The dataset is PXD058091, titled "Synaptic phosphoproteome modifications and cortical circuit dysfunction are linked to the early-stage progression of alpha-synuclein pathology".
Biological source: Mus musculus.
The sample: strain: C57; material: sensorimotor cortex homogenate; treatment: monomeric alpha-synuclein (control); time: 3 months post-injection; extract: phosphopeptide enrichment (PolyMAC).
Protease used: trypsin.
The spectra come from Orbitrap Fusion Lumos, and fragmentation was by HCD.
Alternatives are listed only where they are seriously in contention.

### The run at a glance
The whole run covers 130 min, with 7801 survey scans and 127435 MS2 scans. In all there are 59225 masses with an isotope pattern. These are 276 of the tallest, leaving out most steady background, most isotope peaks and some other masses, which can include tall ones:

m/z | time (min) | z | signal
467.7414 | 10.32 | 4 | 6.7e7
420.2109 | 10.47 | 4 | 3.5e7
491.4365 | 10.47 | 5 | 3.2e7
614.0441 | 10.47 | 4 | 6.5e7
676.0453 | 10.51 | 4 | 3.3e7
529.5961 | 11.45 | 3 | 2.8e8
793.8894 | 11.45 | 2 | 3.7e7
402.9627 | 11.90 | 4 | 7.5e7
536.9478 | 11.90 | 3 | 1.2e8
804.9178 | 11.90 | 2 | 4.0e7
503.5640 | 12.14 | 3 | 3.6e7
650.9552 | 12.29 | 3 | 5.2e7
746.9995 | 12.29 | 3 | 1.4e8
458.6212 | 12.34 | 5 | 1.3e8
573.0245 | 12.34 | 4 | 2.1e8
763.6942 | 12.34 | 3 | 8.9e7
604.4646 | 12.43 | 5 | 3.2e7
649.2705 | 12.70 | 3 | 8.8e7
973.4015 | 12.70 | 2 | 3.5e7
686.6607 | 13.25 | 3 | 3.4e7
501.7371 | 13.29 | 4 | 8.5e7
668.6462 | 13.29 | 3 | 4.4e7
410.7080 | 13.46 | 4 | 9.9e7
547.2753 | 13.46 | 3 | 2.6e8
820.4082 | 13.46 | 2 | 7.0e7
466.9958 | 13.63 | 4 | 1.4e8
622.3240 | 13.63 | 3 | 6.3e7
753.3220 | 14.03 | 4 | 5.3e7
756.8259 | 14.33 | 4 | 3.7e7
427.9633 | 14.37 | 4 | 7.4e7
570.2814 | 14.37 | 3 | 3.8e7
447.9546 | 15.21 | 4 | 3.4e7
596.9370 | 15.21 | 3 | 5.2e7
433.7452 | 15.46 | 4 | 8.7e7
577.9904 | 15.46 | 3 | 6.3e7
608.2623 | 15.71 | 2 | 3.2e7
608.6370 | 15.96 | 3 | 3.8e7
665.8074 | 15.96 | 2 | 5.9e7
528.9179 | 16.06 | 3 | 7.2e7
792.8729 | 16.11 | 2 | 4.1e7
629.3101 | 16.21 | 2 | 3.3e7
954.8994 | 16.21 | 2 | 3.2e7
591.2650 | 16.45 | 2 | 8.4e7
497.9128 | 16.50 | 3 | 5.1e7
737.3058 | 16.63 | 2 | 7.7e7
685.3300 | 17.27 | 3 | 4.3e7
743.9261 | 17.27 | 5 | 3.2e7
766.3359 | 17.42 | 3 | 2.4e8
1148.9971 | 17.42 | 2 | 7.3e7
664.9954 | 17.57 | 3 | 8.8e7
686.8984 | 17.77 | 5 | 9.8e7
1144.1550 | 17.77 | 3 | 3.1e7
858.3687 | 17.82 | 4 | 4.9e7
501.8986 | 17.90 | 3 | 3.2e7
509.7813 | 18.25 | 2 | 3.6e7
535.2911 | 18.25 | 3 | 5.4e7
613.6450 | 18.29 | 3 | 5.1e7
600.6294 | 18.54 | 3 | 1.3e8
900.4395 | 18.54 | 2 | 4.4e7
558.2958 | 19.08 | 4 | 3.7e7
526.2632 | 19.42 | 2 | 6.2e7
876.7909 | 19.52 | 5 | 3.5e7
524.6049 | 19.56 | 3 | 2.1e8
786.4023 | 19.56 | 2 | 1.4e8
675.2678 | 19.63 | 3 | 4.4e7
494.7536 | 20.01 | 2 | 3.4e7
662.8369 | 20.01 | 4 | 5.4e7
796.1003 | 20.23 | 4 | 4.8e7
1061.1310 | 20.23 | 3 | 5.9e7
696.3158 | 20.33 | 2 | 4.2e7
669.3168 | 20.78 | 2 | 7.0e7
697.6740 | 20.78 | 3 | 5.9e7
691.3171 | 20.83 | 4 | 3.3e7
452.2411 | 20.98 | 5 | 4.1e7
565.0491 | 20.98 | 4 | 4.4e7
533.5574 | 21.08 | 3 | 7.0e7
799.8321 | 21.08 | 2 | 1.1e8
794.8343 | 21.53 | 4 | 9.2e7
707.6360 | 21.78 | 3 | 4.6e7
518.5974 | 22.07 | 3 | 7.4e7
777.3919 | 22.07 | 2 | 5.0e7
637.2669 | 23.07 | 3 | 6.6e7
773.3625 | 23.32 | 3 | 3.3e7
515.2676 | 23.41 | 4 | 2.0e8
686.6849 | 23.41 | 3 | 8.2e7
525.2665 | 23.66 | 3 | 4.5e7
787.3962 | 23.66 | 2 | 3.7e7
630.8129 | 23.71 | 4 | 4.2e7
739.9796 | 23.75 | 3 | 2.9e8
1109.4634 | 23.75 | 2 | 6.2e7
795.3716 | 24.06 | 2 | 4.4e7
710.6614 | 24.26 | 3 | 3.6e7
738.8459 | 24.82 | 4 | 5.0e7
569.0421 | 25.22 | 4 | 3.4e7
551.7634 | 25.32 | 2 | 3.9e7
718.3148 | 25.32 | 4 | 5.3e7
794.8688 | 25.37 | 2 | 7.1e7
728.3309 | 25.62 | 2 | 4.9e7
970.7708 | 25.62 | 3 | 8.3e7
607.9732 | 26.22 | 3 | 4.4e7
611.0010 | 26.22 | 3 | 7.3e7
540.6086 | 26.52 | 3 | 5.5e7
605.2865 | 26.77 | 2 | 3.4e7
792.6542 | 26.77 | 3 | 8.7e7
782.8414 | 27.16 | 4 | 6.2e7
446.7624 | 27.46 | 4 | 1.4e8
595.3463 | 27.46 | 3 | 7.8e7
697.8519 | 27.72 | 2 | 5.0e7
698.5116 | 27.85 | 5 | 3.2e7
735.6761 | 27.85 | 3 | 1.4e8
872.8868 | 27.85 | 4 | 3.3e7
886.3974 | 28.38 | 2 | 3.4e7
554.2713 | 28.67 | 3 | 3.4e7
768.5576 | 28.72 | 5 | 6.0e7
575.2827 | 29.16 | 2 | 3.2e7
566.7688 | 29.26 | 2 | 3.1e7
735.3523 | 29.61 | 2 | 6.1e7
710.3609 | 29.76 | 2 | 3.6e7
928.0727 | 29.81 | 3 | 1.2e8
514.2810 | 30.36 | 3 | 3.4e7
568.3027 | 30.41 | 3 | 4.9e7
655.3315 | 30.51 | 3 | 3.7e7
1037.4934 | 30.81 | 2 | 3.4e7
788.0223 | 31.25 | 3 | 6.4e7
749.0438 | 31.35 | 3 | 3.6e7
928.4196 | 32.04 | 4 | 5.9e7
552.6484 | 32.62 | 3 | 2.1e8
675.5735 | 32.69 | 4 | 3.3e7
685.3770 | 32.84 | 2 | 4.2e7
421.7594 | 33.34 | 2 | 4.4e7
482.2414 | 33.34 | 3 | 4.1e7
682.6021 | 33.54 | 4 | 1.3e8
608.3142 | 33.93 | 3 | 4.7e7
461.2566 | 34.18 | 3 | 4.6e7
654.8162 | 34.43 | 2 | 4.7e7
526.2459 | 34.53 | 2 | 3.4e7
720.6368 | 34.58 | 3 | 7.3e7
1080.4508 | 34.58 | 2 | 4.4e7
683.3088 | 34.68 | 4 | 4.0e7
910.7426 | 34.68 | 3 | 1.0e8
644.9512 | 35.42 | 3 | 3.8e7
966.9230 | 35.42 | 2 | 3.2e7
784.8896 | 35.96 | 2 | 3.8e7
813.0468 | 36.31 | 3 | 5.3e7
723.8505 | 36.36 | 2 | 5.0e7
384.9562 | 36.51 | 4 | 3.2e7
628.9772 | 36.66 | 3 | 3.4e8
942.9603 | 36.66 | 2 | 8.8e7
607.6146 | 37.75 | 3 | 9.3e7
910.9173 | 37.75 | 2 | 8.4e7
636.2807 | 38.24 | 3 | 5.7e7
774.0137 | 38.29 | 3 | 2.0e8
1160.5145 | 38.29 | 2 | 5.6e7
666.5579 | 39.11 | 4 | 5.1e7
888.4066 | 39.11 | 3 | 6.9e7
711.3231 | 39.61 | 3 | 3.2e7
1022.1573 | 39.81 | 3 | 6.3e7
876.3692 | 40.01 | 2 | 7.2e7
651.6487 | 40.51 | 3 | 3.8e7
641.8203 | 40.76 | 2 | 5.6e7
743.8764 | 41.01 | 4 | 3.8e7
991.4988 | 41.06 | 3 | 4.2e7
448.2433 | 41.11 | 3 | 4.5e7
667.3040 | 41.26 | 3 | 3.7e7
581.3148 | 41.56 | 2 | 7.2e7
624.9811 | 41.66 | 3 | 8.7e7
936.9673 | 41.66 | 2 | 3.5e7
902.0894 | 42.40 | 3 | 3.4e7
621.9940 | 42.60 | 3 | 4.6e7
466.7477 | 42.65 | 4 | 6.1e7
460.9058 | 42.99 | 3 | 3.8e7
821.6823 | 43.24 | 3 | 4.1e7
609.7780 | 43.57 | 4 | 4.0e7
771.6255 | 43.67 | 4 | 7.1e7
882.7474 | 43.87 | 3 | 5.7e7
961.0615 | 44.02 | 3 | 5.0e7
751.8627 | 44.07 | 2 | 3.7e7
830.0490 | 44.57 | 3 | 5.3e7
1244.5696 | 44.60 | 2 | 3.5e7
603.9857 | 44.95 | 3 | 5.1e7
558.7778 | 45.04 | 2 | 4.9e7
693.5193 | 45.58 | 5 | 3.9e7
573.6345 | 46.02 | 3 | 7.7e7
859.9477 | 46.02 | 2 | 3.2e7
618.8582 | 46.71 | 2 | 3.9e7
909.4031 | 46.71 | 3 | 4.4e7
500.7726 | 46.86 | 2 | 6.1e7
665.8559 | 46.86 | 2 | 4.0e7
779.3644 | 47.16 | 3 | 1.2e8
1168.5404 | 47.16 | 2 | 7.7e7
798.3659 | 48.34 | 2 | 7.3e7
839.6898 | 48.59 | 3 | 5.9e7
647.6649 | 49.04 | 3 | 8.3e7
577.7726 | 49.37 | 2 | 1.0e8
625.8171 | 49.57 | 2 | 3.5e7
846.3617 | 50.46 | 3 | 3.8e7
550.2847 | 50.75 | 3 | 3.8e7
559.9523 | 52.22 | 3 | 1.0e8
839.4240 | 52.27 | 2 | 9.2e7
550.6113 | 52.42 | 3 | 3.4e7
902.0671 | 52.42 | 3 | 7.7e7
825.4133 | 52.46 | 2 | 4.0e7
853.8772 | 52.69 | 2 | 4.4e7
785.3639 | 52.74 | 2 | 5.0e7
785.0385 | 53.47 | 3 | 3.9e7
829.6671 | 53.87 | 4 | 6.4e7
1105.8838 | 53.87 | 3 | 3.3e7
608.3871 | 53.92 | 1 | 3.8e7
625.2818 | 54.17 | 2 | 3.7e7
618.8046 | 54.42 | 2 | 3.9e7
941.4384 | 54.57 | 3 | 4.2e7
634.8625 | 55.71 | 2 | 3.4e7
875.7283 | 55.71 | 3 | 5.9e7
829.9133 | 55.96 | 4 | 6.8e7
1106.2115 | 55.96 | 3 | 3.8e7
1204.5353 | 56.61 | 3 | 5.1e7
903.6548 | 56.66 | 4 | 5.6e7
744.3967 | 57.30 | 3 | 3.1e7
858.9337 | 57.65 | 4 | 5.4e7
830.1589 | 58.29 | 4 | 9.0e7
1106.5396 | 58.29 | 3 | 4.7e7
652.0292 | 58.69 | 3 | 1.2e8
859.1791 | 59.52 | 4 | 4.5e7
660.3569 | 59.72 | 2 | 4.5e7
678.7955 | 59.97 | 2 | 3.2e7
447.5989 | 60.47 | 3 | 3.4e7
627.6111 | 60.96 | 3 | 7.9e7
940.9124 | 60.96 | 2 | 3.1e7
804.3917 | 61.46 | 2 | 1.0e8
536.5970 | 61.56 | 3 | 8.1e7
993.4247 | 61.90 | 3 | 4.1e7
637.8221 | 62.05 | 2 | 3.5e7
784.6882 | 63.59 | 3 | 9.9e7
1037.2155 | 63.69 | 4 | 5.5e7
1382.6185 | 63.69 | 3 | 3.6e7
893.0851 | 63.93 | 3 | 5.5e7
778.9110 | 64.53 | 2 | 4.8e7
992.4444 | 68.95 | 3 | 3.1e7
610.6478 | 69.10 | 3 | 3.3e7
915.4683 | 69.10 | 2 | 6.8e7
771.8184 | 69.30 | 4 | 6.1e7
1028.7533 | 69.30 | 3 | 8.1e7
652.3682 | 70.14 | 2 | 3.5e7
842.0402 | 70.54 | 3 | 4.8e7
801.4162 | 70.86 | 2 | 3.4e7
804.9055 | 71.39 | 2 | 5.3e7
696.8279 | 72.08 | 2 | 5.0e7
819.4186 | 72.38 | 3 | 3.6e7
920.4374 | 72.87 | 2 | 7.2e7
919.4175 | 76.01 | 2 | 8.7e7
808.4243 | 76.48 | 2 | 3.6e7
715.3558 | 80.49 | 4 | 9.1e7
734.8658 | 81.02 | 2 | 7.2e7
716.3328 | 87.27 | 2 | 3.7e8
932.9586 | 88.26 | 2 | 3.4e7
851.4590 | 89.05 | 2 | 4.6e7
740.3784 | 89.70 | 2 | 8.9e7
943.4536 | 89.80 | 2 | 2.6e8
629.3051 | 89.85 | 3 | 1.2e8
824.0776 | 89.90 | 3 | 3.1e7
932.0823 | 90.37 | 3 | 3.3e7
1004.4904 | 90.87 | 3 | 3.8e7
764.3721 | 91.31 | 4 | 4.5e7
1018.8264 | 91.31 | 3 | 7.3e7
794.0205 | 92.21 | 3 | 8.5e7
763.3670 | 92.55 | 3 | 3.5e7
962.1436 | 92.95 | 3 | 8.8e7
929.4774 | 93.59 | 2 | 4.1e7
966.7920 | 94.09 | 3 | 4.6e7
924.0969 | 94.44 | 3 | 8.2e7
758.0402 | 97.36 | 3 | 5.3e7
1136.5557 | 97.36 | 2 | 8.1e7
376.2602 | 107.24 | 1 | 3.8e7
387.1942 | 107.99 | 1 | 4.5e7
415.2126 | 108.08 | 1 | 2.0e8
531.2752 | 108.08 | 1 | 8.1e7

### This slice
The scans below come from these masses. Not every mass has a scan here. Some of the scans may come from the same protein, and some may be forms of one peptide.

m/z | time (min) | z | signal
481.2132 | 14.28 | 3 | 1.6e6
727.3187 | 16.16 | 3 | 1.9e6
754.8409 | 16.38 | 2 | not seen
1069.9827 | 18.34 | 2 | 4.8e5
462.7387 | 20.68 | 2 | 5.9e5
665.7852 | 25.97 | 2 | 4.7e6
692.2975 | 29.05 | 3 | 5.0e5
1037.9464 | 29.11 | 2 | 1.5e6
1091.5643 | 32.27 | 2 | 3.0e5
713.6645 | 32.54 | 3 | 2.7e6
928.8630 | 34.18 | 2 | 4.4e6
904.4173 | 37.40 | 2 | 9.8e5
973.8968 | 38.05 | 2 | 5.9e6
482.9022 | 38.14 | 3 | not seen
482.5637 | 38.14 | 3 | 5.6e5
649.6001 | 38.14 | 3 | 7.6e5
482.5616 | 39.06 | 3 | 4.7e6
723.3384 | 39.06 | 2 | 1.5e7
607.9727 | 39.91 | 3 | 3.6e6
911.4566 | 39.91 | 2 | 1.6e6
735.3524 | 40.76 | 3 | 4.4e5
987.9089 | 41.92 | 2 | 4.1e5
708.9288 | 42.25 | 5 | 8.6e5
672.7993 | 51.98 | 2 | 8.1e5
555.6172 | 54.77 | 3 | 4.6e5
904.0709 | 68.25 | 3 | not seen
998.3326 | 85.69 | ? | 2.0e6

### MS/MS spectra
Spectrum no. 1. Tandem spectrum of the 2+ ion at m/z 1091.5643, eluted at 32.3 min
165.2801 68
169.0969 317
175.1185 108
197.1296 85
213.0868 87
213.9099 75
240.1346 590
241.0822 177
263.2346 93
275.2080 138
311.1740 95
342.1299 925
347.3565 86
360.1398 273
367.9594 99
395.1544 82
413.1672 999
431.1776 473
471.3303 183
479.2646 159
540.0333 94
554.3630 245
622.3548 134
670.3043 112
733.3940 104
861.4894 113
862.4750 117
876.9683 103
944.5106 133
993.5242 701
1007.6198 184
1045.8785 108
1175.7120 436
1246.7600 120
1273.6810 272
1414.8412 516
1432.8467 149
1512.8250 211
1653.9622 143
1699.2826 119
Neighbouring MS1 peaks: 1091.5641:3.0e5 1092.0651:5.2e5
Candidates: {"(ac)-SETAPAAPAAPAPVEKT(ph)PVKK": "very likely"}
Source protein: Histone H1.3 (H1-3, P43277)
Explained peaks: 169.0969 -> internal AP; 197.1296 -> internal PV; 240.1346 -> internal APA; 241.0822 -> b2-H2O; 275.2080 -> y2; 311.1740 -> internal APAA; 342.1299 -> b3-H2O; 360.1398 -> b3; 413.1672 -> b4-H2O; 431.1776 -> b4; 471.3303 -> y4; 479.2646 -> internal PAAPAA; 554.3630 -> y5-H3PO4; 622.3548 -> internal PAPVEK; 670.3043 -> b7; 1007.6198 -> y9-H3PO4; 1175.7120 -> y11-H3PO4; 1246.7600 -> y12-H3PO4; 1273.6810 -> y11; 1414.8412 -> y14-H3PO4; 1512.8250 -> y14; 1653.9622 -> y17-H3PO4

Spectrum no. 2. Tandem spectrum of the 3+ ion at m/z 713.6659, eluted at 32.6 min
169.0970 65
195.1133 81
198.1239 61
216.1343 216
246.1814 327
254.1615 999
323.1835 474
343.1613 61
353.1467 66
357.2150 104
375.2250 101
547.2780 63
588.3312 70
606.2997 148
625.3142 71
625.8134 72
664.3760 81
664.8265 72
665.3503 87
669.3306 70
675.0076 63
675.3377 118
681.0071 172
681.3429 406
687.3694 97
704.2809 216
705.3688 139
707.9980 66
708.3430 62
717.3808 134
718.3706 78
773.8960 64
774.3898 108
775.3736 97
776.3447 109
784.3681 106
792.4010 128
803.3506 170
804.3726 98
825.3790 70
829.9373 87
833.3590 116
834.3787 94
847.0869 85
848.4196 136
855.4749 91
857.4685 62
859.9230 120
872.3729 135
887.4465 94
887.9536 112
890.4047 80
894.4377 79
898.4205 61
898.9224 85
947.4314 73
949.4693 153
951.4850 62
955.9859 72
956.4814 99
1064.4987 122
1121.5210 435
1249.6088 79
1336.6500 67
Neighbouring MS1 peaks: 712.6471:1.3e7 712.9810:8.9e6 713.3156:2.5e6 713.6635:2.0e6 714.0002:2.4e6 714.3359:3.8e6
Candidates: {"RPS(ph)PGEVSKGDTMENVEVK": "near certain"}
Source protein: Neurabin-1 (Ppp1r9a, Q7TN74)
Explained peaks: 198.1239 -> internal SK-H2O; 216.1343 -> internal SK; 246.1814 -> y2; 254.1615 -> b2; 323.1835 -> b3-H3PO4; 343.1613 -> internal ENV; 357.2150 -> y3-H2O; 375.2250 -> y3; 588.3312 -> y5; 606.2997 -> b6-H3PO4; 625.3142 -> y11^2; 625.8134 -> y11^2+i; 681.0071 -> prec-H3PO4^3; 681.3429 -> prec-H3PO4^3+i; 704.2809 -> b6; 705.3688 -> b7-H3PO4; 707.9980 -> prec-NH3^3; 717.3808 -> y6; 718.3706 -> y13^2; 776.3447 -> b14^2; 784.3681 -> b15-H3PO4^2; 792.4010 -> b8-H3PO4; 803.3506 -> b7; 833.3590 -> b15^2; 848.4196 -> y7; 859.9230 -> y16^2; 872.3729 -> b8-H2O; 894.4377 -> y17-H3PO4^2; 898.4205 -> b17-H3PO4^2; 898.9224 -> b17-H3PO4^2+i; 949.4693 -> y8; 1064.4987 -> y9; 1121.5210 -> y10; 1249.6088 -> y11; 1336.6500 -> y12

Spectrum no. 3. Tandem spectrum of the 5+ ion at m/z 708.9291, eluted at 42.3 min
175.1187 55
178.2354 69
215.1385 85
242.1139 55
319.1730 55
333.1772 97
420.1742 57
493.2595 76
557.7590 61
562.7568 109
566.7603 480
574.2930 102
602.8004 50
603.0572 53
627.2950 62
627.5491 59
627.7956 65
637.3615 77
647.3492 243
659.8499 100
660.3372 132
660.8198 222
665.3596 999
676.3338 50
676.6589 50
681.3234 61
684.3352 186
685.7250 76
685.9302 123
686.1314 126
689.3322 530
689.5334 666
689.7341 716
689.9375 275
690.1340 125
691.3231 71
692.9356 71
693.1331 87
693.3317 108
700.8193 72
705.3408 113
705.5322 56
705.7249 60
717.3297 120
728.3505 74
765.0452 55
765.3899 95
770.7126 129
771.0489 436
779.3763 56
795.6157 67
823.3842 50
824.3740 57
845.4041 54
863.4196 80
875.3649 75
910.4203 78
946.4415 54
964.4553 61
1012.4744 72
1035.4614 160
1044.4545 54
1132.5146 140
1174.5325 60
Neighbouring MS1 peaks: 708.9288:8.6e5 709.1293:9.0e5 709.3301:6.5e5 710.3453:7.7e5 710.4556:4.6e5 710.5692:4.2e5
Candidates: not identified

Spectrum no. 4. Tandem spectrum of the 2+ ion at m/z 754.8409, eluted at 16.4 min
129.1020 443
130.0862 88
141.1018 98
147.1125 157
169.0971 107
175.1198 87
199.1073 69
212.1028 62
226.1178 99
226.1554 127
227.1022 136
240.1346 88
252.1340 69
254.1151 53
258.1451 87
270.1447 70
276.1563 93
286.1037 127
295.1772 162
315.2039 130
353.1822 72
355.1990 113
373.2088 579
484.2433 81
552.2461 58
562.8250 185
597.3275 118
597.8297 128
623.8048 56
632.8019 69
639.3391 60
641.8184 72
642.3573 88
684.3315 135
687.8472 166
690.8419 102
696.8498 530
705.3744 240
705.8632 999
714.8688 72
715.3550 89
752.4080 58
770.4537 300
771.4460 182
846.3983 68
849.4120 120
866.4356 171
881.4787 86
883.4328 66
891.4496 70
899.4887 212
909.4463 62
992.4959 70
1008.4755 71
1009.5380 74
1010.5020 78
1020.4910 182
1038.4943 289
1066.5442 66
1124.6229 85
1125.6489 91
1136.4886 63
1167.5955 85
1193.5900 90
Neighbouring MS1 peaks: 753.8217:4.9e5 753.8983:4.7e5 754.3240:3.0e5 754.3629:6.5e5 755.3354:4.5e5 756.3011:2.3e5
Candidates: {"GSTSS(ph)TRLHEPEK": "toss-up", "GSTS(ph)STRLHEPEK": "long shot", "GST(ph)SSTRLHEPEK": "long shot", "GS(ph)TSSTRLHEPEK": "long shot"}
Positional isomers that this scan does not fully resolve.
Source protein: Tyrosine-protein phosphatase non-receptor type substrate 1 (Sirpa, P97797)
Explained peaks for the first candidate: 129.1020 -> y1-H2O; 130.0862 -> y1-NH3; 147.1125 -> y1; 258.1451 -> y2-H2O; 276.1563 -> y2; 355.1990 -> y3-H2O; 373.2088 -> y3; 484.2433 -> y4-H2O; 632.8019 -> b12-H3PO4^2; 705.8632 -> prec-H3PO4^2; 752.4080 -> y6; 909.4463 -> b9-H3PO4; 1009.5380 -> y8; 1038.4943 -> b10-H3PO4; 1136.4886 -> b10

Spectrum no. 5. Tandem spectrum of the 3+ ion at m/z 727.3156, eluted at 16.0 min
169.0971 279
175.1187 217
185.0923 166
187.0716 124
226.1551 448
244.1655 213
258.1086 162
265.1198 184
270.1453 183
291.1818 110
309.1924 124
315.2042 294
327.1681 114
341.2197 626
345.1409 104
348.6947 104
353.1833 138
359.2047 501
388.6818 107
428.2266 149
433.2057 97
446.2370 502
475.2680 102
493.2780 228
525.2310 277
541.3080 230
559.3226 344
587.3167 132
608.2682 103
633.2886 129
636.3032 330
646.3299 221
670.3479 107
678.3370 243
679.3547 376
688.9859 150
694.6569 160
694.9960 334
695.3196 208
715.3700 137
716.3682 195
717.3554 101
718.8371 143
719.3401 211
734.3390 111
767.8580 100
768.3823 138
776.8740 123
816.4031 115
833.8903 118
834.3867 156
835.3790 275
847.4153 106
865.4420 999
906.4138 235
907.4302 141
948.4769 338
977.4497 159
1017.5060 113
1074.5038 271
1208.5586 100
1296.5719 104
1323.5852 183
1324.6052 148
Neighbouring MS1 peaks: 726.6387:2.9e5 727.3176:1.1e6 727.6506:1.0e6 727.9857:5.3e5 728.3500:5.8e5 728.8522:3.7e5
Candidates: {"AGESANTKDS(ph)VDDNHLSPSR": "toss-up", "AGESANTKDSVDDNHLS(ph)PSR": "toss-up"}
Positional isomers that this scan does not fully resolve.
Source protein: Potassium voltage-gated channel subfamily B member 2 (Kcnb2, A6H8H5)
Explained peaks for the first candidate: 175.1187 -> y1; 258.1086 -> b3; 345.1409 -> b4; 348.6947 -> y6^2; 359.2047 -> y3; 428.2266 -> y4-H2O; 446.2370 -> y4; 541.3080 -> y5-H2O; 559.3226 -> y5; 679.3547 -> y6-NH3; 694.6569 -> prec-H3PO4^3; 694.9960 -> prec-H3PO4^3+i; 776.8740 -> y14-H3PO4^2; 833.8903 -> y15-H3PO4^2; 834.3867 -> y15-H3PO4^2+i; 907.4302 -> y8-H2O; 977.4497 -> y18-H3PO4^2; 1208.5586 -> y11-H3PO4; 1323.5852 -> y12-H3PO4

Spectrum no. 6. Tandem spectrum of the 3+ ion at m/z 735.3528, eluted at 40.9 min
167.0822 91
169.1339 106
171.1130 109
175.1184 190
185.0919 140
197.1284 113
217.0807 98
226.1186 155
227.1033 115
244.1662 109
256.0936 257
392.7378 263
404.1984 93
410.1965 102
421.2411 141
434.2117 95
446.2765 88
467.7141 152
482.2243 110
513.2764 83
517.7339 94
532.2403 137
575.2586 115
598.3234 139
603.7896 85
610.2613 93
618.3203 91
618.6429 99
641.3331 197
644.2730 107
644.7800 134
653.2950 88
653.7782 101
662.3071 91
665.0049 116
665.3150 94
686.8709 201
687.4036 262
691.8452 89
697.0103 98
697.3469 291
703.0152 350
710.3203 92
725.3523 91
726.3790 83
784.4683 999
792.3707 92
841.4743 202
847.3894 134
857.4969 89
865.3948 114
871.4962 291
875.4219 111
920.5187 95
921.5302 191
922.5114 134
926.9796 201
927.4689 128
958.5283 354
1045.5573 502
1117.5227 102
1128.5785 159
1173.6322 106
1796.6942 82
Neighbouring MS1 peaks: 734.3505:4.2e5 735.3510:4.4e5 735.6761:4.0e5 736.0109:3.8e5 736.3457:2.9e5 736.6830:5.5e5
Candidates: not identified

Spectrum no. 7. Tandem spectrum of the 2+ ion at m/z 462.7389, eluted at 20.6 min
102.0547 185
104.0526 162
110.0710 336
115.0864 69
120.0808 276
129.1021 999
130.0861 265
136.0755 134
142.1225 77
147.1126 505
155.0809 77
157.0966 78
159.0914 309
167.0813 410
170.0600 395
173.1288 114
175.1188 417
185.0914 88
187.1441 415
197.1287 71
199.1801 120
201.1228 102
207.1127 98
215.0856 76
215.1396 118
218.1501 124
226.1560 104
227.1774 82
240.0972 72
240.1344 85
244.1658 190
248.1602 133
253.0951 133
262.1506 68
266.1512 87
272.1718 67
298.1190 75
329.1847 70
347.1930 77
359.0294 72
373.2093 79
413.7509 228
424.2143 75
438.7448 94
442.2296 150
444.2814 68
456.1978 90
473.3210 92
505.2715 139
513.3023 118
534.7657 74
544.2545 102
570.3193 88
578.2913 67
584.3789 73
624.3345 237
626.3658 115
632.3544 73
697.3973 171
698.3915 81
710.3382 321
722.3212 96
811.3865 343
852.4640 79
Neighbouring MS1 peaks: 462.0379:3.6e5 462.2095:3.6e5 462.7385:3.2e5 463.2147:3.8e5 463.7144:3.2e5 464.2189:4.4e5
Candidates: {"ITSFEEAK": "near certain"}
Source protein: Protein phosphatase 3 catalytic subunit alpha (Ppp3ca, P63328)
Explained peaks: 102.0547 -> Imm-E; 120.0808 -> Imm-F; 129.1021 -> y1-H2O; 130.0861 -> y1-NH3; 147.1126 -> y1; 187.1441 -> a2; 197.1287 -> b2-H2O; 201.1228 -> y2-NH3; 215.1396 -> b2; 218.1501 -> y2; 329.1847 -> y3-H2O; 347.1930 -> y3; 710.3382 -> y6; 811.3865 -> y7

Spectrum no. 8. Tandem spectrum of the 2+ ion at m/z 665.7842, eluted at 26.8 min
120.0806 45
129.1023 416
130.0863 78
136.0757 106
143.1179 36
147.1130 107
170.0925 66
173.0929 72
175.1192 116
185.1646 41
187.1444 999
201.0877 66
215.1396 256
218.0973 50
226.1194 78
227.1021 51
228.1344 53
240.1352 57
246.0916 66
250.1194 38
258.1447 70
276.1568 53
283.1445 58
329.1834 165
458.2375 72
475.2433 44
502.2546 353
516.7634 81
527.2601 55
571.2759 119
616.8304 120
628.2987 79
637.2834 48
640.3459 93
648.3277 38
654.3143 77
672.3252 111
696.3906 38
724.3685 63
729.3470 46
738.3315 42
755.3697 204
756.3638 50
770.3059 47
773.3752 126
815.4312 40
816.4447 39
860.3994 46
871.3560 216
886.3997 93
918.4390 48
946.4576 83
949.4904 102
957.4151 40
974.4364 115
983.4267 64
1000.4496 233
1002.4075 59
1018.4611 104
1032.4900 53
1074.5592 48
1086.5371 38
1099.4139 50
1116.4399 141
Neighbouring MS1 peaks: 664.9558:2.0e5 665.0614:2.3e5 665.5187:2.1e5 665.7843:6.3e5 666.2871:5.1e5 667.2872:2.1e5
Candidates: {"TLNMTTS(ph)PEEK": "very likely"}
Source protein: GMP synthase [glutamine-hydrolyzing] (Gmps, Q3THK7)
Explained peaks: 129.1023 -> y1-H2O; 130.0863 -> y1-NH3; 147.1130 -> y1; 187.1444 -> a2; 215.1396 -> b2; 218.0973 -> internal NM-CO; 227.1021 -> internal PE; 228.1344 -> internal LN; 246.0916 -> internal NM; 258.1447 -> y2-H2O; 276.1568 -> y2; 329.1834 -> b3; 502.2546 -> y4; 571.2759 -> y5-H3PO4; 672.3252 -> y6-H3PO4; 770.3059 -> y6; 773.3752 -> y7-H3PO4; 871.3560 -> y7; 1002.4075 -> y8; 1018.4611 -> y9-H3PO4; 1099.4139 -> y9-NH3; 1116.4399 -> y9

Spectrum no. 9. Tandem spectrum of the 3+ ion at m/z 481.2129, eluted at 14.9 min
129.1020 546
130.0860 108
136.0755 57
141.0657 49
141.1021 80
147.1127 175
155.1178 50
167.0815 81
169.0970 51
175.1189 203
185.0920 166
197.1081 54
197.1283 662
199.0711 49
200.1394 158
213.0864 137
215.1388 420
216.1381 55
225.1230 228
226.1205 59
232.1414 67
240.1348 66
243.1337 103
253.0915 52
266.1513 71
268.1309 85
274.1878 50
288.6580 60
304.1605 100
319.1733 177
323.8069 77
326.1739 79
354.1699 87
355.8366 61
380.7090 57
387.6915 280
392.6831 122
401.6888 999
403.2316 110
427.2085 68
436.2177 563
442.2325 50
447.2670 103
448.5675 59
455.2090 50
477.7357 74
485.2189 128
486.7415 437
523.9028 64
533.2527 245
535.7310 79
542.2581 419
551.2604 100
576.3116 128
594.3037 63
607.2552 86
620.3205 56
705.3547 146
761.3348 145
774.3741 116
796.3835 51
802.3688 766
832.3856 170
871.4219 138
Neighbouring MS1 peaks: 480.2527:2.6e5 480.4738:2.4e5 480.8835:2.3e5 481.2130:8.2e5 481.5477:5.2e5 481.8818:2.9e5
Candidates: {"ELETPS(ph)EEKSGR": "near certain"}
Source protein: Brevican core protein (Bcan, Q61361)
Explained peaks: 175.1189 -> y1; 215.1388 -> a2; 225.1230 -> b2-H2O; 232.1414 -> y2; 243.1337 -> b2; 288.6580 -> y5^2; 319.1733 -> y3; 354.1699 -> b3-H2O; 387.6915 -> y7-H3PO4^2; 436.2177 -> y8-H3PO4^2; 447.2670 -> y4; 486.7415 -> y9-H3PO4^2; 535.7310 -> y9^2; 551.2604 -> y10-H3PO4^2; 576.3116 -> y5; 705.3547 -> y6; 774.3741 -> y7-H3PO4; 871.4219 -> y8-H3PO4

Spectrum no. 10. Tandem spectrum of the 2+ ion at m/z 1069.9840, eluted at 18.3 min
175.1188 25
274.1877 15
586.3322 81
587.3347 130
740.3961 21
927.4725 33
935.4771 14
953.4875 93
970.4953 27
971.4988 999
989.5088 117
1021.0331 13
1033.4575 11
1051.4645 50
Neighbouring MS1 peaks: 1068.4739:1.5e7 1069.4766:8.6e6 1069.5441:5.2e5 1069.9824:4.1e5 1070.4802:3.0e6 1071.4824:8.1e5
Candidates: {"GGHGAINSPSAPDAS(ph)PPHHPR": "long shot", "GGHGAINS(ph)PSAPDASPPHHPR": "long shot", "GGHGAINSPS(ph)APDASPPHHPR": "long shot"}
Positional isomers that this scan does not fully resolve.
Source protein: non-specific serine/threonine protein kinase (Lmtk3, A0A3B2WCD2), if the peptide is right
Explained peaks for the first candidate: 175.1188 -> y1; 740.3961 -> y6

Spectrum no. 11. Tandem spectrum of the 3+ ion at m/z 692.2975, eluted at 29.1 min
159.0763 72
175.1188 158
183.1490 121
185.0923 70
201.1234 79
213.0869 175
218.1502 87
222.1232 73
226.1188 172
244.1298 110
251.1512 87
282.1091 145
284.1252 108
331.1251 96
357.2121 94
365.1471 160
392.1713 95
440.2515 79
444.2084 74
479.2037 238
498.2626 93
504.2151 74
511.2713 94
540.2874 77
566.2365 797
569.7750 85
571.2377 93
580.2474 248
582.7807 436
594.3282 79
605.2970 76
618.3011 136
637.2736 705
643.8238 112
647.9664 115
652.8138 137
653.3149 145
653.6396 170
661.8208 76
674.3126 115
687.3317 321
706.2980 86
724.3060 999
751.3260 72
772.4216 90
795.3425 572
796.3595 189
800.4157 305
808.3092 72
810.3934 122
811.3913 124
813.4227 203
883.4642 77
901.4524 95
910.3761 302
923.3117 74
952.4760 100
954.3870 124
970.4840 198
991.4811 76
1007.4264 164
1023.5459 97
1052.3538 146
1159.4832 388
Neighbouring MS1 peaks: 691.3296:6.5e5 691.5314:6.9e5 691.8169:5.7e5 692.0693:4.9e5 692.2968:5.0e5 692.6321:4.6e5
Candidates: {"KDLTGGDLTS(ph)PDASASSC(cam)GR": "very likely", "KDLTGGDLT(ph)SPDASASSC(cam)GR": "long shot"}
Positional isomers that this scan does not fully resolve.
Source protein: Neurabin-1 (Ppp1r9a, Q7TN74)
Explained peaks for the first candidate: 159.0763 -> internal TG; 175.1188 -> y1; 185.0923 -> internal PD-CO; 213.0869 -> internal PD; 226.1188 -> b2-H2O; 244.1298 -> b2; 284.1252 -> internal PDA; 331.1251 -> internal TGGD; 357.2121 -> b3; 392.1713 -> y3; 440.2515 -> b4-H2O; 479.2037 -> y4; 504.2151 -> y10^2; 566.2365 -> y5; 637.2736 -> y6; 687.3317 -> b7; 706.2980 -> y7-H2O; 724.3060 -> y7; 772.4216 -> a8; 795.3425 -> y8; 800.4157 -> b8; 910.3761 -> y9; 970.4840 -> b10-H3PO4; 1007.4264 -> y10

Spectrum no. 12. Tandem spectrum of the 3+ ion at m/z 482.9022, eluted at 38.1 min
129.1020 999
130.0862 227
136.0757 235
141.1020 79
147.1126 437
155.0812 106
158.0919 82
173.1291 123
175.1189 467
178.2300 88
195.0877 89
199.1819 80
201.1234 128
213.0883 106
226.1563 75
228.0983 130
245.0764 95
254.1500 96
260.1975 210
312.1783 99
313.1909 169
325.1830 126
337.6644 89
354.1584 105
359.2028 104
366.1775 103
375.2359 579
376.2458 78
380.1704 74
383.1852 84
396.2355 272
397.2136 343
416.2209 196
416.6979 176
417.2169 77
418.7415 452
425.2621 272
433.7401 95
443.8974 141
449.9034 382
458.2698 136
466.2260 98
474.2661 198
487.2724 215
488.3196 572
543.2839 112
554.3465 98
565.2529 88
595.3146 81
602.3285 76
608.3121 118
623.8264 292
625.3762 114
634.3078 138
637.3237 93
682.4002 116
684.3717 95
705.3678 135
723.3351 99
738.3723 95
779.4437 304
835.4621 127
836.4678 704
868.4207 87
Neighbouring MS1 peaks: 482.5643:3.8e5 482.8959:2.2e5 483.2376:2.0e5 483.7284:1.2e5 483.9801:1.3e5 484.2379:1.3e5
Candidates: {"TGS(ph)FHGPGHLSLR with an M+1 precursor": "very likely"}
Source protein: Rho GTPase-activating protein 7 (Dlc1, Q9R0Z9)
Explained peaks: 158.0919 -> y1-NH3; 175.1189 -> y1; 228.0983 -> b3-H3PO4; 313.1909 -> y5^2; 375.2359 -> y3; 418.7415 -> y8^2; 449.9034 -> prec-H3PO4^3; 487.2724 -> y9^2; 488.3196 -> y4; 595.3146 -> y11-H3PO4^2; 623.8264 -> y12-H3PO4^2; 625.3762 -> y5; 682.4002 -> y6; 723.3351 -> prec^2; 779.4437 -> y7; 836.4678 -> y8

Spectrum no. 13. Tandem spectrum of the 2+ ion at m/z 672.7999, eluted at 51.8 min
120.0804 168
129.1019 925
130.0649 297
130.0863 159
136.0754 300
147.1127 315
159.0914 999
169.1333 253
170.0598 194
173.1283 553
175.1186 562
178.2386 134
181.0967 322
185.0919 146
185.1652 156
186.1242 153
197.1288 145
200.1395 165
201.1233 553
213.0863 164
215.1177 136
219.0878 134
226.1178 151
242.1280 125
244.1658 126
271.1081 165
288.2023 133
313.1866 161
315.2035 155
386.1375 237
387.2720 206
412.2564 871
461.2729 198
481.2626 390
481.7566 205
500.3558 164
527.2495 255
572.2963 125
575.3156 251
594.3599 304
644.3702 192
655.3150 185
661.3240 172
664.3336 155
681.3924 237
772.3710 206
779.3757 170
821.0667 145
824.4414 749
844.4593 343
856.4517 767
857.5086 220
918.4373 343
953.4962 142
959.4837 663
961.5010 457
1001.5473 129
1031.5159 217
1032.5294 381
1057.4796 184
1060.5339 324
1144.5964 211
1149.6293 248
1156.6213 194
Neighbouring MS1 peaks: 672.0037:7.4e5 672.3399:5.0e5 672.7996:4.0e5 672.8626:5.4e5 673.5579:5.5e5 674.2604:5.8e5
Candidates: {"WTDYSLS(ph)PPAK": "very likely"}
Source protein: Rho guanine nucleotide exchange factor 11 (Arhgef11, Q68FM7)
Explained peaks: 129.1019 -> y1-H2O; 130.0863 -> y1-NH3; 136.0754 -> Imm-Y; 147.1127 -> y1; 159.0914 -> Imm-W; 200.1395 -> y2-H2O; 201.1233 -> y2-NH3; 315.2035 -> y3; 412.2564 -> y4; 594.3599 -> y6-H3PO4; 681.3924 -> y7-H3PO4; 779.3757 -> y7; 844.4593 -> y8-H3PO4; 959.4837 -> y9-H3PO4; 1057.4796 -> y9; 1060.5339 -> y10-H3PO4

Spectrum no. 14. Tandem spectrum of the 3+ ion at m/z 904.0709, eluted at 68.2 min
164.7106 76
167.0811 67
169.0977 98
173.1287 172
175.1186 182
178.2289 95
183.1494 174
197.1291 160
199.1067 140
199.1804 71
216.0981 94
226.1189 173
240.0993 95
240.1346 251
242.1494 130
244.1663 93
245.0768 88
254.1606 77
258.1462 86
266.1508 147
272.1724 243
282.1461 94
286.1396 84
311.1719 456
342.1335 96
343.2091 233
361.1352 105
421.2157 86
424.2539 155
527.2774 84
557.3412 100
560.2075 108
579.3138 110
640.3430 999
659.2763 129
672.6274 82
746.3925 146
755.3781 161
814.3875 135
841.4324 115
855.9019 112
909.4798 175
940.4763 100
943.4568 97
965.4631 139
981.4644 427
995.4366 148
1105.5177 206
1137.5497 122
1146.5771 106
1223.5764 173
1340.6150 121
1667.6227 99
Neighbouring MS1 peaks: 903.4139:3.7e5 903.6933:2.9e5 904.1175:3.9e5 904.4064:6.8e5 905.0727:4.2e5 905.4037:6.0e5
Candidates: {"GAIYSIPISEDGGGGSST(ph)PEDPAEAPR": "long shot", "GAIYSIPISEDGGGGSS(ph)TPEDPAEAPR": "long shot", "GAIYSIPISEDGGGGS(ph)STPEDPAEAPR": "long shot", "GAIYS(ph)IPISEDGGGGSSTPEDPAEAPR": "long shot"}
Positional isomers that this scan does not fully resolve.
Source protein: Brevican core protein (Bcan, Q61361)
Explained peaks for the first candidate: 175.1186 -> y1; 242.1494 -> b3; 254.1606 -> y2-H2O; 272.1724 -> y2; 343.2091 -> y3; 640.3430 -> y6; 755.3781 -> y7; 981.4644 -> y9; 1146.5771 -> b11

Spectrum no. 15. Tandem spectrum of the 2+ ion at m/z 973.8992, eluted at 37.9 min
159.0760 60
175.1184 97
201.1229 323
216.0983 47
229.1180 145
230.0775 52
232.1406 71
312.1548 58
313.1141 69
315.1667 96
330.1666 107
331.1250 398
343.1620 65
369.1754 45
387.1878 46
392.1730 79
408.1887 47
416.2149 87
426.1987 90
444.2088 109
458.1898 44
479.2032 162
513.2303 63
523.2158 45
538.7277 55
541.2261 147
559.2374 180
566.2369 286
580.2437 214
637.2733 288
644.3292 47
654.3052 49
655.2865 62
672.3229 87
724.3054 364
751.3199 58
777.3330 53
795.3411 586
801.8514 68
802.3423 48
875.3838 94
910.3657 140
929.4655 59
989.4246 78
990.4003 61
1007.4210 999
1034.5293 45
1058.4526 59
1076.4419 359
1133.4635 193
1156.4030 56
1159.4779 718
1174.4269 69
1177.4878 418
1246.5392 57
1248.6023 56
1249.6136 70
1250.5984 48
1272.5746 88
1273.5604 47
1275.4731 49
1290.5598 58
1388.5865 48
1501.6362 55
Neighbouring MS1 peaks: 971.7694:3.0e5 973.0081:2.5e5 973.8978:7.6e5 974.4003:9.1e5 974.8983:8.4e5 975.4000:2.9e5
Against scan 11, this peptide measures about 128.09 Da lighter. The peaks in common include that scan's y3, y4, y5, y6, y7, y8, y9 and y10. Moved by the same mass: that scan's b3 to 229.1180 (b2 here), b7 to 559.2374 (b6 here), b8 to 672.3229 (b7 here).
Candidates: {"DLTGGDLTS(ph)PDASASSC(cam)GR": "near certain"}
Source protein: Neurabin-1 (Ppp1r9a, Q7TN74)
Explained peaks: 159.0760 -> internal TG; 175.1184 -> y1; 201.1229 -> a2; 216.0983 -> internal TGG; 229.1180 -> b2; 230.0775 -> internal GGD; 232.1406 -> y2; 312.1548 -> b3-H2O; 330.1666 -> b3; 331.1250 -> internal TGGD; 343.1620 -> internal GGDL; 369.1754 -> b4-H2O; 387.1878 -> b4; 392.1730 -> y3; 416.2149 -> a5; 426.1987 -> b5-H2O; 444.2088 -> b5; 479.2032 -> y4; 538.7277 -> y11-H3PO4^2; 541.2261 -> b6-H2O; 559.2374 -> b6; 566.2369 -> y5; 637.2733 -> y6; 644.3292 -> a7; 654.3052 -> b7-H2O; 672.3229 -> b7; 724.3054 -> y7; 777.3330 -> y8-H2O; 795.3411 -> y8; 910.3657 -> y9; 990.4003 -> y10-NH3; 1007.4210 -> y10; 1076.4419 -> y11-H3PO4; 1156.4030 -> y11-H2O; 1174.4269 -> y11; 1177.4878 -> y12-H3PO4; 1275.4731 -> y12

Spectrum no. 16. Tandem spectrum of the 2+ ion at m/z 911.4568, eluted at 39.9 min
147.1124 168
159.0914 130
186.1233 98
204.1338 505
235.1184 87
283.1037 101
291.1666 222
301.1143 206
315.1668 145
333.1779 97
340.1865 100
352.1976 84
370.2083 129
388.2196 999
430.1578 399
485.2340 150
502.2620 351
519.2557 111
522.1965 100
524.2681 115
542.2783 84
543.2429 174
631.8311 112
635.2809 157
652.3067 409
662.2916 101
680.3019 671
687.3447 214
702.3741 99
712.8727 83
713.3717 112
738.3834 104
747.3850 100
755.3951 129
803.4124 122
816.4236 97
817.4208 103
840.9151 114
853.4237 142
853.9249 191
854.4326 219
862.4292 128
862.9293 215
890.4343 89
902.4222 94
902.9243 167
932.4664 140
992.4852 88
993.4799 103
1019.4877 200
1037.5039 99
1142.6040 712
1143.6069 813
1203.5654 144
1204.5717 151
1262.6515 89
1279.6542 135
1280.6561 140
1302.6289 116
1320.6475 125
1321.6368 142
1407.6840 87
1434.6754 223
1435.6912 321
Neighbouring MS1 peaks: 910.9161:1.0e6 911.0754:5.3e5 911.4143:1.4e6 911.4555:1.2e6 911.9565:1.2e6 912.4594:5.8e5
Candidates: {"DGQELHPLETTVNPSGK": "near certain"}
Source protein: Tyrosine-protein phosphatase non-receptor type substrate 1 (Sirpa, P97797)
Explained peaks: 147.1124 -> y1; 186.1233 -> y2-H2O; 204.1338 -> y2; 235.1184 -> internal HP; 283.1037 -> b3-H2O; 291.1666 -> y3; 301.1143 -> b3; 315.1668 -> internal TVN; 340.1865 -> internal PLE; 370.2083 -> y4-H2O; 388.2196 -> y4; 430.1578 -> b4; 485.2340 -> y5-NH3; 502.2620 -> y5; 542.2783 -> internal PLETT; 543.2429 -> b5; 631.8311 -> y12-NH3^2; 652.3067 -> b12-NH3^2; 662.2916 -> b6-H2O; 680.3019 -> b6; 702.3741 -> y7; 803.4124 -> y8; 816.4236 -> y15-H2O^2; 853.9249 -> y16^2; 854.4326 -> y16^2+i; 890.4343 -> b8; 902.9243 -> prec-NH3^2; 932.4664 -> y9; 1019.4877 -> b9; 1142.6040 -> y11; 1143.6069 -> y11+i; 1203.5654 -> b11-H2O; 1204.5717 -> b11-H2O+i; 1262.6515 -> y12-NH3; 1279.6542 -> y12; 1280.6561 -> y12+i; 1302.6289 -> b12-H2O; 1320.6475 -> b12; 1434.6754 -> b13; 1435.6912 -> b13+i

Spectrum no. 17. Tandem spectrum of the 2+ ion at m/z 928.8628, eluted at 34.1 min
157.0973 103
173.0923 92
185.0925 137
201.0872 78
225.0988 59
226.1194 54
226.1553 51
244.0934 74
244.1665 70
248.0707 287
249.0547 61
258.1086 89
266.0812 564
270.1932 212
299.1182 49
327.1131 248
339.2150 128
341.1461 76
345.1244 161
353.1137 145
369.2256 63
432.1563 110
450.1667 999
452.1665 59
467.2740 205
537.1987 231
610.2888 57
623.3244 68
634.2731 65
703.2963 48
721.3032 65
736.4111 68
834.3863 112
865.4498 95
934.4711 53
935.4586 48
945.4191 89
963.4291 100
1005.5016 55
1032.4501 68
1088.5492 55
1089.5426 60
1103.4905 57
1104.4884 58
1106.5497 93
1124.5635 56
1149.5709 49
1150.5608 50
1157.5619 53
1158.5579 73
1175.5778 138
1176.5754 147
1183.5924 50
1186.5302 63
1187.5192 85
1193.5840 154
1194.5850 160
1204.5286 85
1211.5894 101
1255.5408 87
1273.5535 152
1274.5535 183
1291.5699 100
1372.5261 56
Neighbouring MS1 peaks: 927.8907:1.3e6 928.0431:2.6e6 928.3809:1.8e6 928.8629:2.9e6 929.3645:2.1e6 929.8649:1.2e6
Candidates: {"RLS(ph)QS(ph)SLESATSPSC(cam)S": "likely", "RLS(ph)QSS(ph)LESATSPSC(cam)S": "long shot"}
Positional isomers that this scan does not fully resolve.
Source protein: Regulating synaptic membrane exocytosis protein 3 (Rims3, Q80U57)
Explained peaks for the first candidate: 157.0973 -> internal SP-CO; 173.0923 -> internal AT; 185.0925 -> internal SP; 248.0707 -> y2-H2O; 266.0812 -> y2; 270.1932 -> b2; 327.1131 -> internal PSC(cam)-H2O; 339.2150 -> b3-H3PO4; 345.1244 -> internal PSC(cam); 353.1137 -> y3; 432.1563 -> y4-H2O; 450.1667 -> y4; 467.2740 -> b4-H3PO4; 537.1987 -> y5; 634.2731 -> b5-H3PO4; 721.3032 -> b6-H3PO4; 834.3863 -> b7-H3PO4; 963.4291 -> b8-H3PO4

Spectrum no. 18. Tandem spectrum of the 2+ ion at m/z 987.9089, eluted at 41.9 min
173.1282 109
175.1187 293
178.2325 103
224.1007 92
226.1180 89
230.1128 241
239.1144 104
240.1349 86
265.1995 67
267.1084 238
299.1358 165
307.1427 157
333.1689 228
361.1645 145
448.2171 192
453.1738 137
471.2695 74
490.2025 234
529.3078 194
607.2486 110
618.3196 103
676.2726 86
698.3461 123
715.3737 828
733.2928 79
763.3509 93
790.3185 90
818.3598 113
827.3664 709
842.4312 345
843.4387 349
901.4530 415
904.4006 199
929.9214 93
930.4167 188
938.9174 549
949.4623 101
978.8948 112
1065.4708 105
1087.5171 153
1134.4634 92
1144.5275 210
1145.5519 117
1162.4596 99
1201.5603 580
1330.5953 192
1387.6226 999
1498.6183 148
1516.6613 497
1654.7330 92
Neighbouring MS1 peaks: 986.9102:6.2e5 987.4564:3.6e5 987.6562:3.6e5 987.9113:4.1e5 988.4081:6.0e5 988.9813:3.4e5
Candidates: {"S(ph)PGHEGEGGGEWPGISGER": "near certain"}
Source protein: non-specific serine/threonine protein kinase (Lmtk3, A0A3B2WCD2)
Explained peaks: 175.1187 -> y1; 224.1007 -> b3-H3PO4; 239.1144 -> internal HE-CO; 267.1084 -> internal HE; 361.1645 -> b4-H3PO4; 448.2171 -> y4; 453.1738 -> internal HEGE; 490.2025 -> b5-H3PO4; 607.2486 -> internal PGHEGE; 618.3196 -> y6; 676.2726 -> b7-H3PO4; 698.3461 -> y7-NH3; 715.3737 -> y7; 733.2928 -> b8-H3PO4; 790.3185 -> b9-H3PO4; 818.3598 -> y16-H2O^2; 827.3664 -> y16^2; 901.4530 -> y8; 904.4006 -> y18^2; 938.9174 -> prec-H3PO4^2; 978.8948 -> prec-H2O^2; 1087.5171 -> y10; 1144.5275 -> y11; 1162.4596 -> b12-H3PO4; 1201.5603 -> y12; 1330.5953 -> y13; 1387.6226 -> y14; 1516.6613 -> y15

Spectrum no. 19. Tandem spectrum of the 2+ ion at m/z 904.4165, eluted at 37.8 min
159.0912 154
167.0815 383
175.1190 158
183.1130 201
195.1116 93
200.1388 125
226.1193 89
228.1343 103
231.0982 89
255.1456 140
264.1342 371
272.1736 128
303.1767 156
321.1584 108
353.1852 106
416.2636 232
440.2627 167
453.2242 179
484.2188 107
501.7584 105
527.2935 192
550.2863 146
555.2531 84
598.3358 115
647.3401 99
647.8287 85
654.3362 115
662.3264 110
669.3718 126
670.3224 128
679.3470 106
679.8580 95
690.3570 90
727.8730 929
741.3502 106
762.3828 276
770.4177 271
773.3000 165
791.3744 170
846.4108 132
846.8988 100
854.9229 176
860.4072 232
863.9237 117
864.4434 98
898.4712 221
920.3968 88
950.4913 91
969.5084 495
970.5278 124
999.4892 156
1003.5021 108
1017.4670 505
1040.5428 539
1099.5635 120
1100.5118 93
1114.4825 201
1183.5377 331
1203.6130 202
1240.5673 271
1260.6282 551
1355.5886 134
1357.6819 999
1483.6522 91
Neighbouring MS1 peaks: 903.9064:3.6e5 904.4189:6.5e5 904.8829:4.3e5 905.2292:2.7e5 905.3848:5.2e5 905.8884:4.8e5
Candidates: {"SVS(ph)PPGYAAQTAASPAPR": "likely", "S(ph)VSPPGYAAQTAASPAPR": "long shot"}
Positional isomers that this scan does not fully resolve.
Source protein: Adenylate cyclase type 5 (Adcy5, P84309)
Explained peaks for the first candidate: 175.1190 -> y1; 195.1116 -> internal PP; 255.1456 -> y2-NH3; 272.1736 -> y2; 353.1852 -> b4-H3PO4; 440.2627 -> y4; 527.2935 -> y5; 598.3358 -> y6; 669.3718 -> y7; 670.3224 -> b7-H3PO4; 679.3470 -> y14^2; 727.8730 -> y15^2; 741.3502 -> b8-H3PO4; 762.3828 -> y16-H3PO4^2; 770.4177 -> y8; 898.4712 -> y9; 969.5084 -> y10; 1040.5428 -> y11; 1203.6130 -> y12; 1260.6282 -> y13; 1357.6819 -> y14

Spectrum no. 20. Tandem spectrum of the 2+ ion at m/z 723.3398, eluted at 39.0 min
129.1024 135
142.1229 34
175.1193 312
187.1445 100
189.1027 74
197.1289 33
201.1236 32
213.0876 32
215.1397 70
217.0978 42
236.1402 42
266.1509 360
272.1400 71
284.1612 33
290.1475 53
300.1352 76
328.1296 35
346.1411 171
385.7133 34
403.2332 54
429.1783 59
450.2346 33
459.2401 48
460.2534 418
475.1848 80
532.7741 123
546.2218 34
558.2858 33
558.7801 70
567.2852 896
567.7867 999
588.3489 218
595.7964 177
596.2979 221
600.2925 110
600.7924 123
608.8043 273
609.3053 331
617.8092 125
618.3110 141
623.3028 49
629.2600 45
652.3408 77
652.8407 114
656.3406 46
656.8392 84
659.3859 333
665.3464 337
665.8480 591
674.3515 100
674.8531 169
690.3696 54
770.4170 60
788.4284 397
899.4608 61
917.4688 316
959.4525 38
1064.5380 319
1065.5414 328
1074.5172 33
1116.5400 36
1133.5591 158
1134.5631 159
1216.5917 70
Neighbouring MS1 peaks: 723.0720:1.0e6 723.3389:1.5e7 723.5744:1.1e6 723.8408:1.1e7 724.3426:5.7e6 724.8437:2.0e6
Candidates: {"ITS(ph)FEEAKGLDR": "near certain"}
Source protein: Protein phosphatase 3 catalytic subunit alpha (Ppp3ca, P63328)
Explained peaks: 175.1193 -> y1; 187.1445 -> a2; 197.1289 -> b2-H2O; 215.1397 -> b2; 284.1612 -> b3-H3PO4; 290.1475 -> y2; 385.7133 -> y7-H2O^2; 403.2332 -> y3; 450.2346 -> y8-H2O^2; 459.2401 -> y8^2; 460.2534 -> y4; 532.7741 -> y9^2; 567.2852 -> y10-H3PO4^2; 567.7867 -> y10-H3PO4^2+i; 588.3489 -> y5; 617.8092 -> y11-H3PO4^2; 618.3110 -> y11-H3PO4^2+i; 659.3859 -> y6; 674.3515 -> prec-H3PO4^2; 770.4170 -> y7-H2O; 788.4284 -> y7; 899.4608 -> y8-H2O; 917.4688 -> y8; 1064.5380 -> y9; 1065.5414 -> y9+i; 1133.5591 -> y10-H3PO4; 1134.5631 -> y10-H3PO4+i

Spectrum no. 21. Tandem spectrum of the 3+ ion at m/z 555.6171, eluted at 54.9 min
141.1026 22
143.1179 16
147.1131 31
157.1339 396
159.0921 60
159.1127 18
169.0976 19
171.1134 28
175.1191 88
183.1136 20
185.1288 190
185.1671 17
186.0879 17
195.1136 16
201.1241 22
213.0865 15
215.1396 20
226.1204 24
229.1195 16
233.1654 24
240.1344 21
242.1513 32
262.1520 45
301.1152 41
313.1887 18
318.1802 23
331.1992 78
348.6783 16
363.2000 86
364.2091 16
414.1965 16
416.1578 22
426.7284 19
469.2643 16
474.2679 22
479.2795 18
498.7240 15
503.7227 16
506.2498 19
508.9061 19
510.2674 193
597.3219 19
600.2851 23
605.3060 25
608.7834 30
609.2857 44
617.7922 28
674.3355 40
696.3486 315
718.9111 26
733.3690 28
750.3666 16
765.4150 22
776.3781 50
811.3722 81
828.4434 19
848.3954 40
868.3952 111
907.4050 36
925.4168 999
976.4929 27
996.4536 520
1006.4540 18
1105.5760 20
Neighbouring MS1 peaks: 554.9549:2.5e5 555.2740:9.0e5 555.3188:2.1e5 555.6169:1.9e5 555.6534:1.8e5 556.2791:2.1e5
Candidates: {"LGFLEEKDQMEAVR": "very likely"}
Source protein: A-type potassium channel modulatory protein DPP6 (Dpp6, Q9Z218)
Explained peaks: 143.1179 -> a2; 171.1134 -> b2; 175.1191 -> y1; 318.1802 -> b3; 474.2679 -> y4; 605.3060 -> y5; 608.7834 -> y10-H2O^2; 609.2857 -> y10-NH3^2; 617.7922 -> y10^2; 674.3355 -> y11^2; 733.3690 -> y6; 776.3781 -> y13^2; 848.3954 -> y7; 976.4929 -> y8
Another precursor seems to contribute: LAGGDWFTSR [z=2] - 185.1288 -> b2; 242.1513 -> b3; 262.1520 -> y2; 363.2000 -> y3; 414.1965 -> b5; 510.2674 -> y4; 696.3486 -> y5; 811.3722 -> y6; 868.3952 -> y7; 925.4168 -> y8; 996.4536 -> y9

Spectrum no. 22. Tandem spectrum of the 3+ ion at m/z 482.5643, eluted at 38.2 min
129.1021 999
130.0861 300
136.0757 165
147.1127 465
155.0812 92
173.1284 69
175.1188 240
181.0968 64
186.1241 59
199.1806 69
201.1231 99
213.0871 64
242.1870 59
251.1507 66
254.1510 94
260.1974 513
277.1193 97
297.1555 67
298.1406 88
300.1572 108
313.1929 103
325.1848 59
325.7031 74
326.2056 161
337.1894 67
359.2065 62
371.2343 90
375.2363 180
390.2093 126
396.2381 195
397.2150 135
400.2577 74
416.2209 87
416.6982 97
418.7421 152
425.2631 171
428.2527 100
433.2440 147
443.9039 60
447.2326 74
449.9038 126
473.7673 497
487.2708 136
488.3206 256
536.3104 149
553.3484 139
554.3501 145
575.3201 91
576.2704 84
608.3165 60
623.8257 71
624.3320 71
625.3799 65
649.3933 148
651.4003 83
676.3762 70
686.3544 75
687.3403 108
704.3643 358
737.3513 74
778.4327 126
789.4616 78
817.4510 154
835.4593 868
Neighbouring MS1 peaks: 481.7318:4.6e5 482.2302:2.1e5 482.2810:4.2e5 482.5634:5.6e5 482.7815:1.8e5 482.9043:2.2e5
Candidates: {"TGS(ph)FHGPGHLSLR": "likely", "T(ph)GSFHGPGHLSLR": "long shot"}
Positional isomers that this scan does not fully resolve.
Source protein: Rho GTPase-activating protein 7 (Dlc1, Q9R0Z9)
Explained peaks for the first candidate: 175.1188 -> y1; 313.1929 -> y5^2; 375.2363 -> y3; 418.7421 -> y8^2; 449.9038 -> prec-H3PO4^3; 487.2708 -> y9^2; 488.3206 -> y4; 623.8257 -> y12-H3PO4^2; 624.3320 -> y12-H3PO4^2+i; 625.3799 -> y5
Another precursor seems to contribute: KGEIFELK [z=2] - 147.1127 -> y1; 186.1241 -> b2; 260.1974 -> y2; 428.2527 -> b4; 536.3104 -> y4; 575.3201 -> b5; 649.3933 -> y5; 704.3643 -> b6; 778.4327 -> y6; 817.4510 -> b7; 835.4593 -> y7

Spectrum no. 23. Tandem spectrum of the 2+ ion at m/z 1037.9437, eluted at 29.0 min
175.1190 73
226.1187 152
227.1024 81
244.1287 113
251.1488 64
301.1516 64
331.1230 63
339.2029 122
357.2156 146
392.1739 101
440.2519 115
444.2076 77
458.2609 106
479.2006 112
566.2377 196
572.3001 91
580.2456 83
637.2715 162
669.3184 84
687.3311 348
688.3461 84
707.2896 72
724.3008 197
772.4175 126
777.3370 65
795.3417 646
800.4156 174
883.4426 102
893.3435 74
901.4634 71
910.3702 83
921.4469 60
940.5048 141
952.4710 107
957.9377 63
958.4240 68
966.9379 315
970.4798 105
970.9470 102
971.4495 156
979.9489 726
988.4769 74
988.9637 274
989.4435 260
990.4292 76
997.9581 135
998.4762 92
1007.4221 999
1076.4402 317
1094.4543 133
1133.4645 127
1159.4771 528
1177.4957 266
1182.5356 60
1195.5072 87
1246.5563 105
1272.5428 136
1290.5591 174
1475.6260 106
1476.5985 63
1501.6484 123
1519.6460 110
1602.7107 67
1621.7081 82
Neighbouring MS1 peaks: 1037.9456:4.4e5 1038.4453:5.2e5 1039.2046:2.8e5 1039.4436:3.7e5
Same neutral mass as scan 11, in a different charge state and at about the same time. Shared peaks include scan 11's y3, y4, y5, y6, y7, y8, y9 and y10.
Candidates: {"KDLTGGDLTS(ph)PDASASSC(cam)GR": "very likely"}
Source protein: Neurabin-1 (Ppp1r9a, Q7TN74)
Explained peaks: 175.1190 -> y1; 226.1187 -> b2-H2O; 227.1024 -> b2-NH3; 244.1287 -> b2; 331.1230 -> internal TGGD; 339.2029 -> b3-H2O; 357.2156 -> b3; 392.1739 -> y3; 440.2519 -> b4-H2O; 458.2609 -> b4; 479.2006 -> y4; 566.2377 -> y5; 572.3001 -> b6; 637.2715 -> y6; 669.3184 -> b7-H2O; 687.3311 -> b7; 724.3008 -> y7; 772.4175 -> a8; 777.3370 -> y8-H2O; 795.3417 -> y8; 800.4156 -> b8; 883.4426 -> b9-H2O; 893.3435 -> y9-NH3; 901.4634 -> b9; 910.3702 -> y9; 970.4798 -> b10-H3PO4; 988.9637 -> prec-H3PO4^2; 1007.4221 -> y10; 1076.4402 -> y11-H3PO4; 1177.4957 -> y12-H3PO4; 1519.6460 -> y16-H3PO4

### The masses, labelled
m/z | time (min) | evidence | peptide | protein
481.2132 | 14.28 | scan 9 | ELETPS(ph)EEKSGR | Bcan
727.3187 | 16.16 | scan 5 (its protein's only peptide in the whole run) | AGESANTKDS(ph)VDDNHLSPSR (site uncertain) | Kcnb2 (rests on one peptide)
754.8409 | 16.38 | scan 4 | GSTSS(ph)TRLHEPEK (site uncertain) | Sirpa
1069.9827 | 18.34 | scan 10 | GGHGAINSPSAPDAS(ph)PPHHPR (only a guess) | Lmtk3, if the peptide is right
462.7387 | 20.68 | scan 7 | ITSFEEAK | Ppp3ca
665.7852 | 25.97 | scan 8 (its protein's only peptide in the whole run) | TLNMTTS(ph)PEEK | Gmps (rests on one peptide)
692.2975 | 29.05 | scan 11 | KDLTGGDLTS(ph)PDASASSC(cam)GR (site uncertain) | Ppp1r9a
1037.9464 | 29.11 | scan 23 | KDLTGGDLTS(ph)PDASASSC(cam)GR | Ppp1r9a
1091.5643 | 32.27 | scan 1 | (ac)-SETAPAAPAAPAPVEKT(ph)PVKK | H1-3
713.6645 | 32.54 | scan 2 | RPS(ph)PGEVSKGDTMENVEVK | Ppp1r9a
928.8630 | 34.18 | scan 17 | RLS(ph)QS(ph)SLESATSPSC(cam)S (site uncertain) | Rims3
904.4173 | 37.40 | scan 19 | SVS(ph)PPGYAAQTAASPAPR (site uncertain) | Adcy5
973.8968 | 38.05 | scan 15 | DLTGGDLTS(ph)PDASASSC(cam)GR | Ppp1r9a
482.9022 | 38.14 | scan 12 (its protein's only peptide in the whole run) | TGS(ph)FHGPGHLSLR with an M+1 precursor | Dlc1 (rests on one peptide)
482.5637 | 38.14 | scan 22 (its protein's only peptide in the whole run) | TGS(ph)FHGPGHLSLR (site uncertain) | Dlc1 (rests on one peptide)
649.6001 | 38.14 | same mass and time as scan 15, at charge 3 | DLTGGDLTS(ph)PDASASSC(cam)GR | Ppp1r9a
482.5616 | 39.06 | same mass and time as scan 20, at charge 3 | ITS(ph)FEEAKGLDR | Ppp3ca
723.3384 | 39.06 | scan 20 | ITS(ph)FEEAKGLDR | Ppp3ca
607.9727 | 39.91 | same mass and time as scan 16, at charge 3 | DGQELHPLETTVNPSGK | Sirpa
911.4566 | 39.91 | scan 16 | DGQELHPLETTVNPSGK | Sirpa
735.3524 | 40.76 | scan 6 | unlabelled | -
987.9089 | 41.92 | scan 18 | S(ph)PGHEGEGGGEWPGISGER | Lmtk3
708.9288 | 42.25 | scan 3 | unlabelled | -
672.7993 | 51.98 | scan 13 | WTDYSLS(ph)PPAK | Arhgef11
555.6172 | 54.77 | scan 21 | LGFLEEKDQMEAVR | Dpp6
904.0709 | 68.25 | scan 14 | GAIYSIPISEDGGGGSST(ph)PEDPAEAPR (site uncertain) | Bcan
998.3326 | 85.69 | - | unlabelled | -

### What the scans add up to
- Scans 2, 11, 15 and 23: 3 peptides of Neurabin-1 (Ppp1r9a, Q7TN74). These scans cover residues 363-382 and 839-857 of its 1095 residues.
- Scans 4 and 16: 2 peptides of Tyrosine-protein phosphatase non-receptor type substrate 1 (Sirpa, P97797). These scans cover residues 188-204 and 405-417 of its 513 residues.
- Scans 7 and 20: 2 peptides of Protein phosphatase 3 catalytic subunit alpha (Ppp3ca, P63328). These scans cover residues 467-478 of its 521 residues.
- Scans 9 and 14: 2 peptides of Brevican core protein (Bcan, Q61361). These scans cover residues 398-424 and 582-593 of its 883 residues.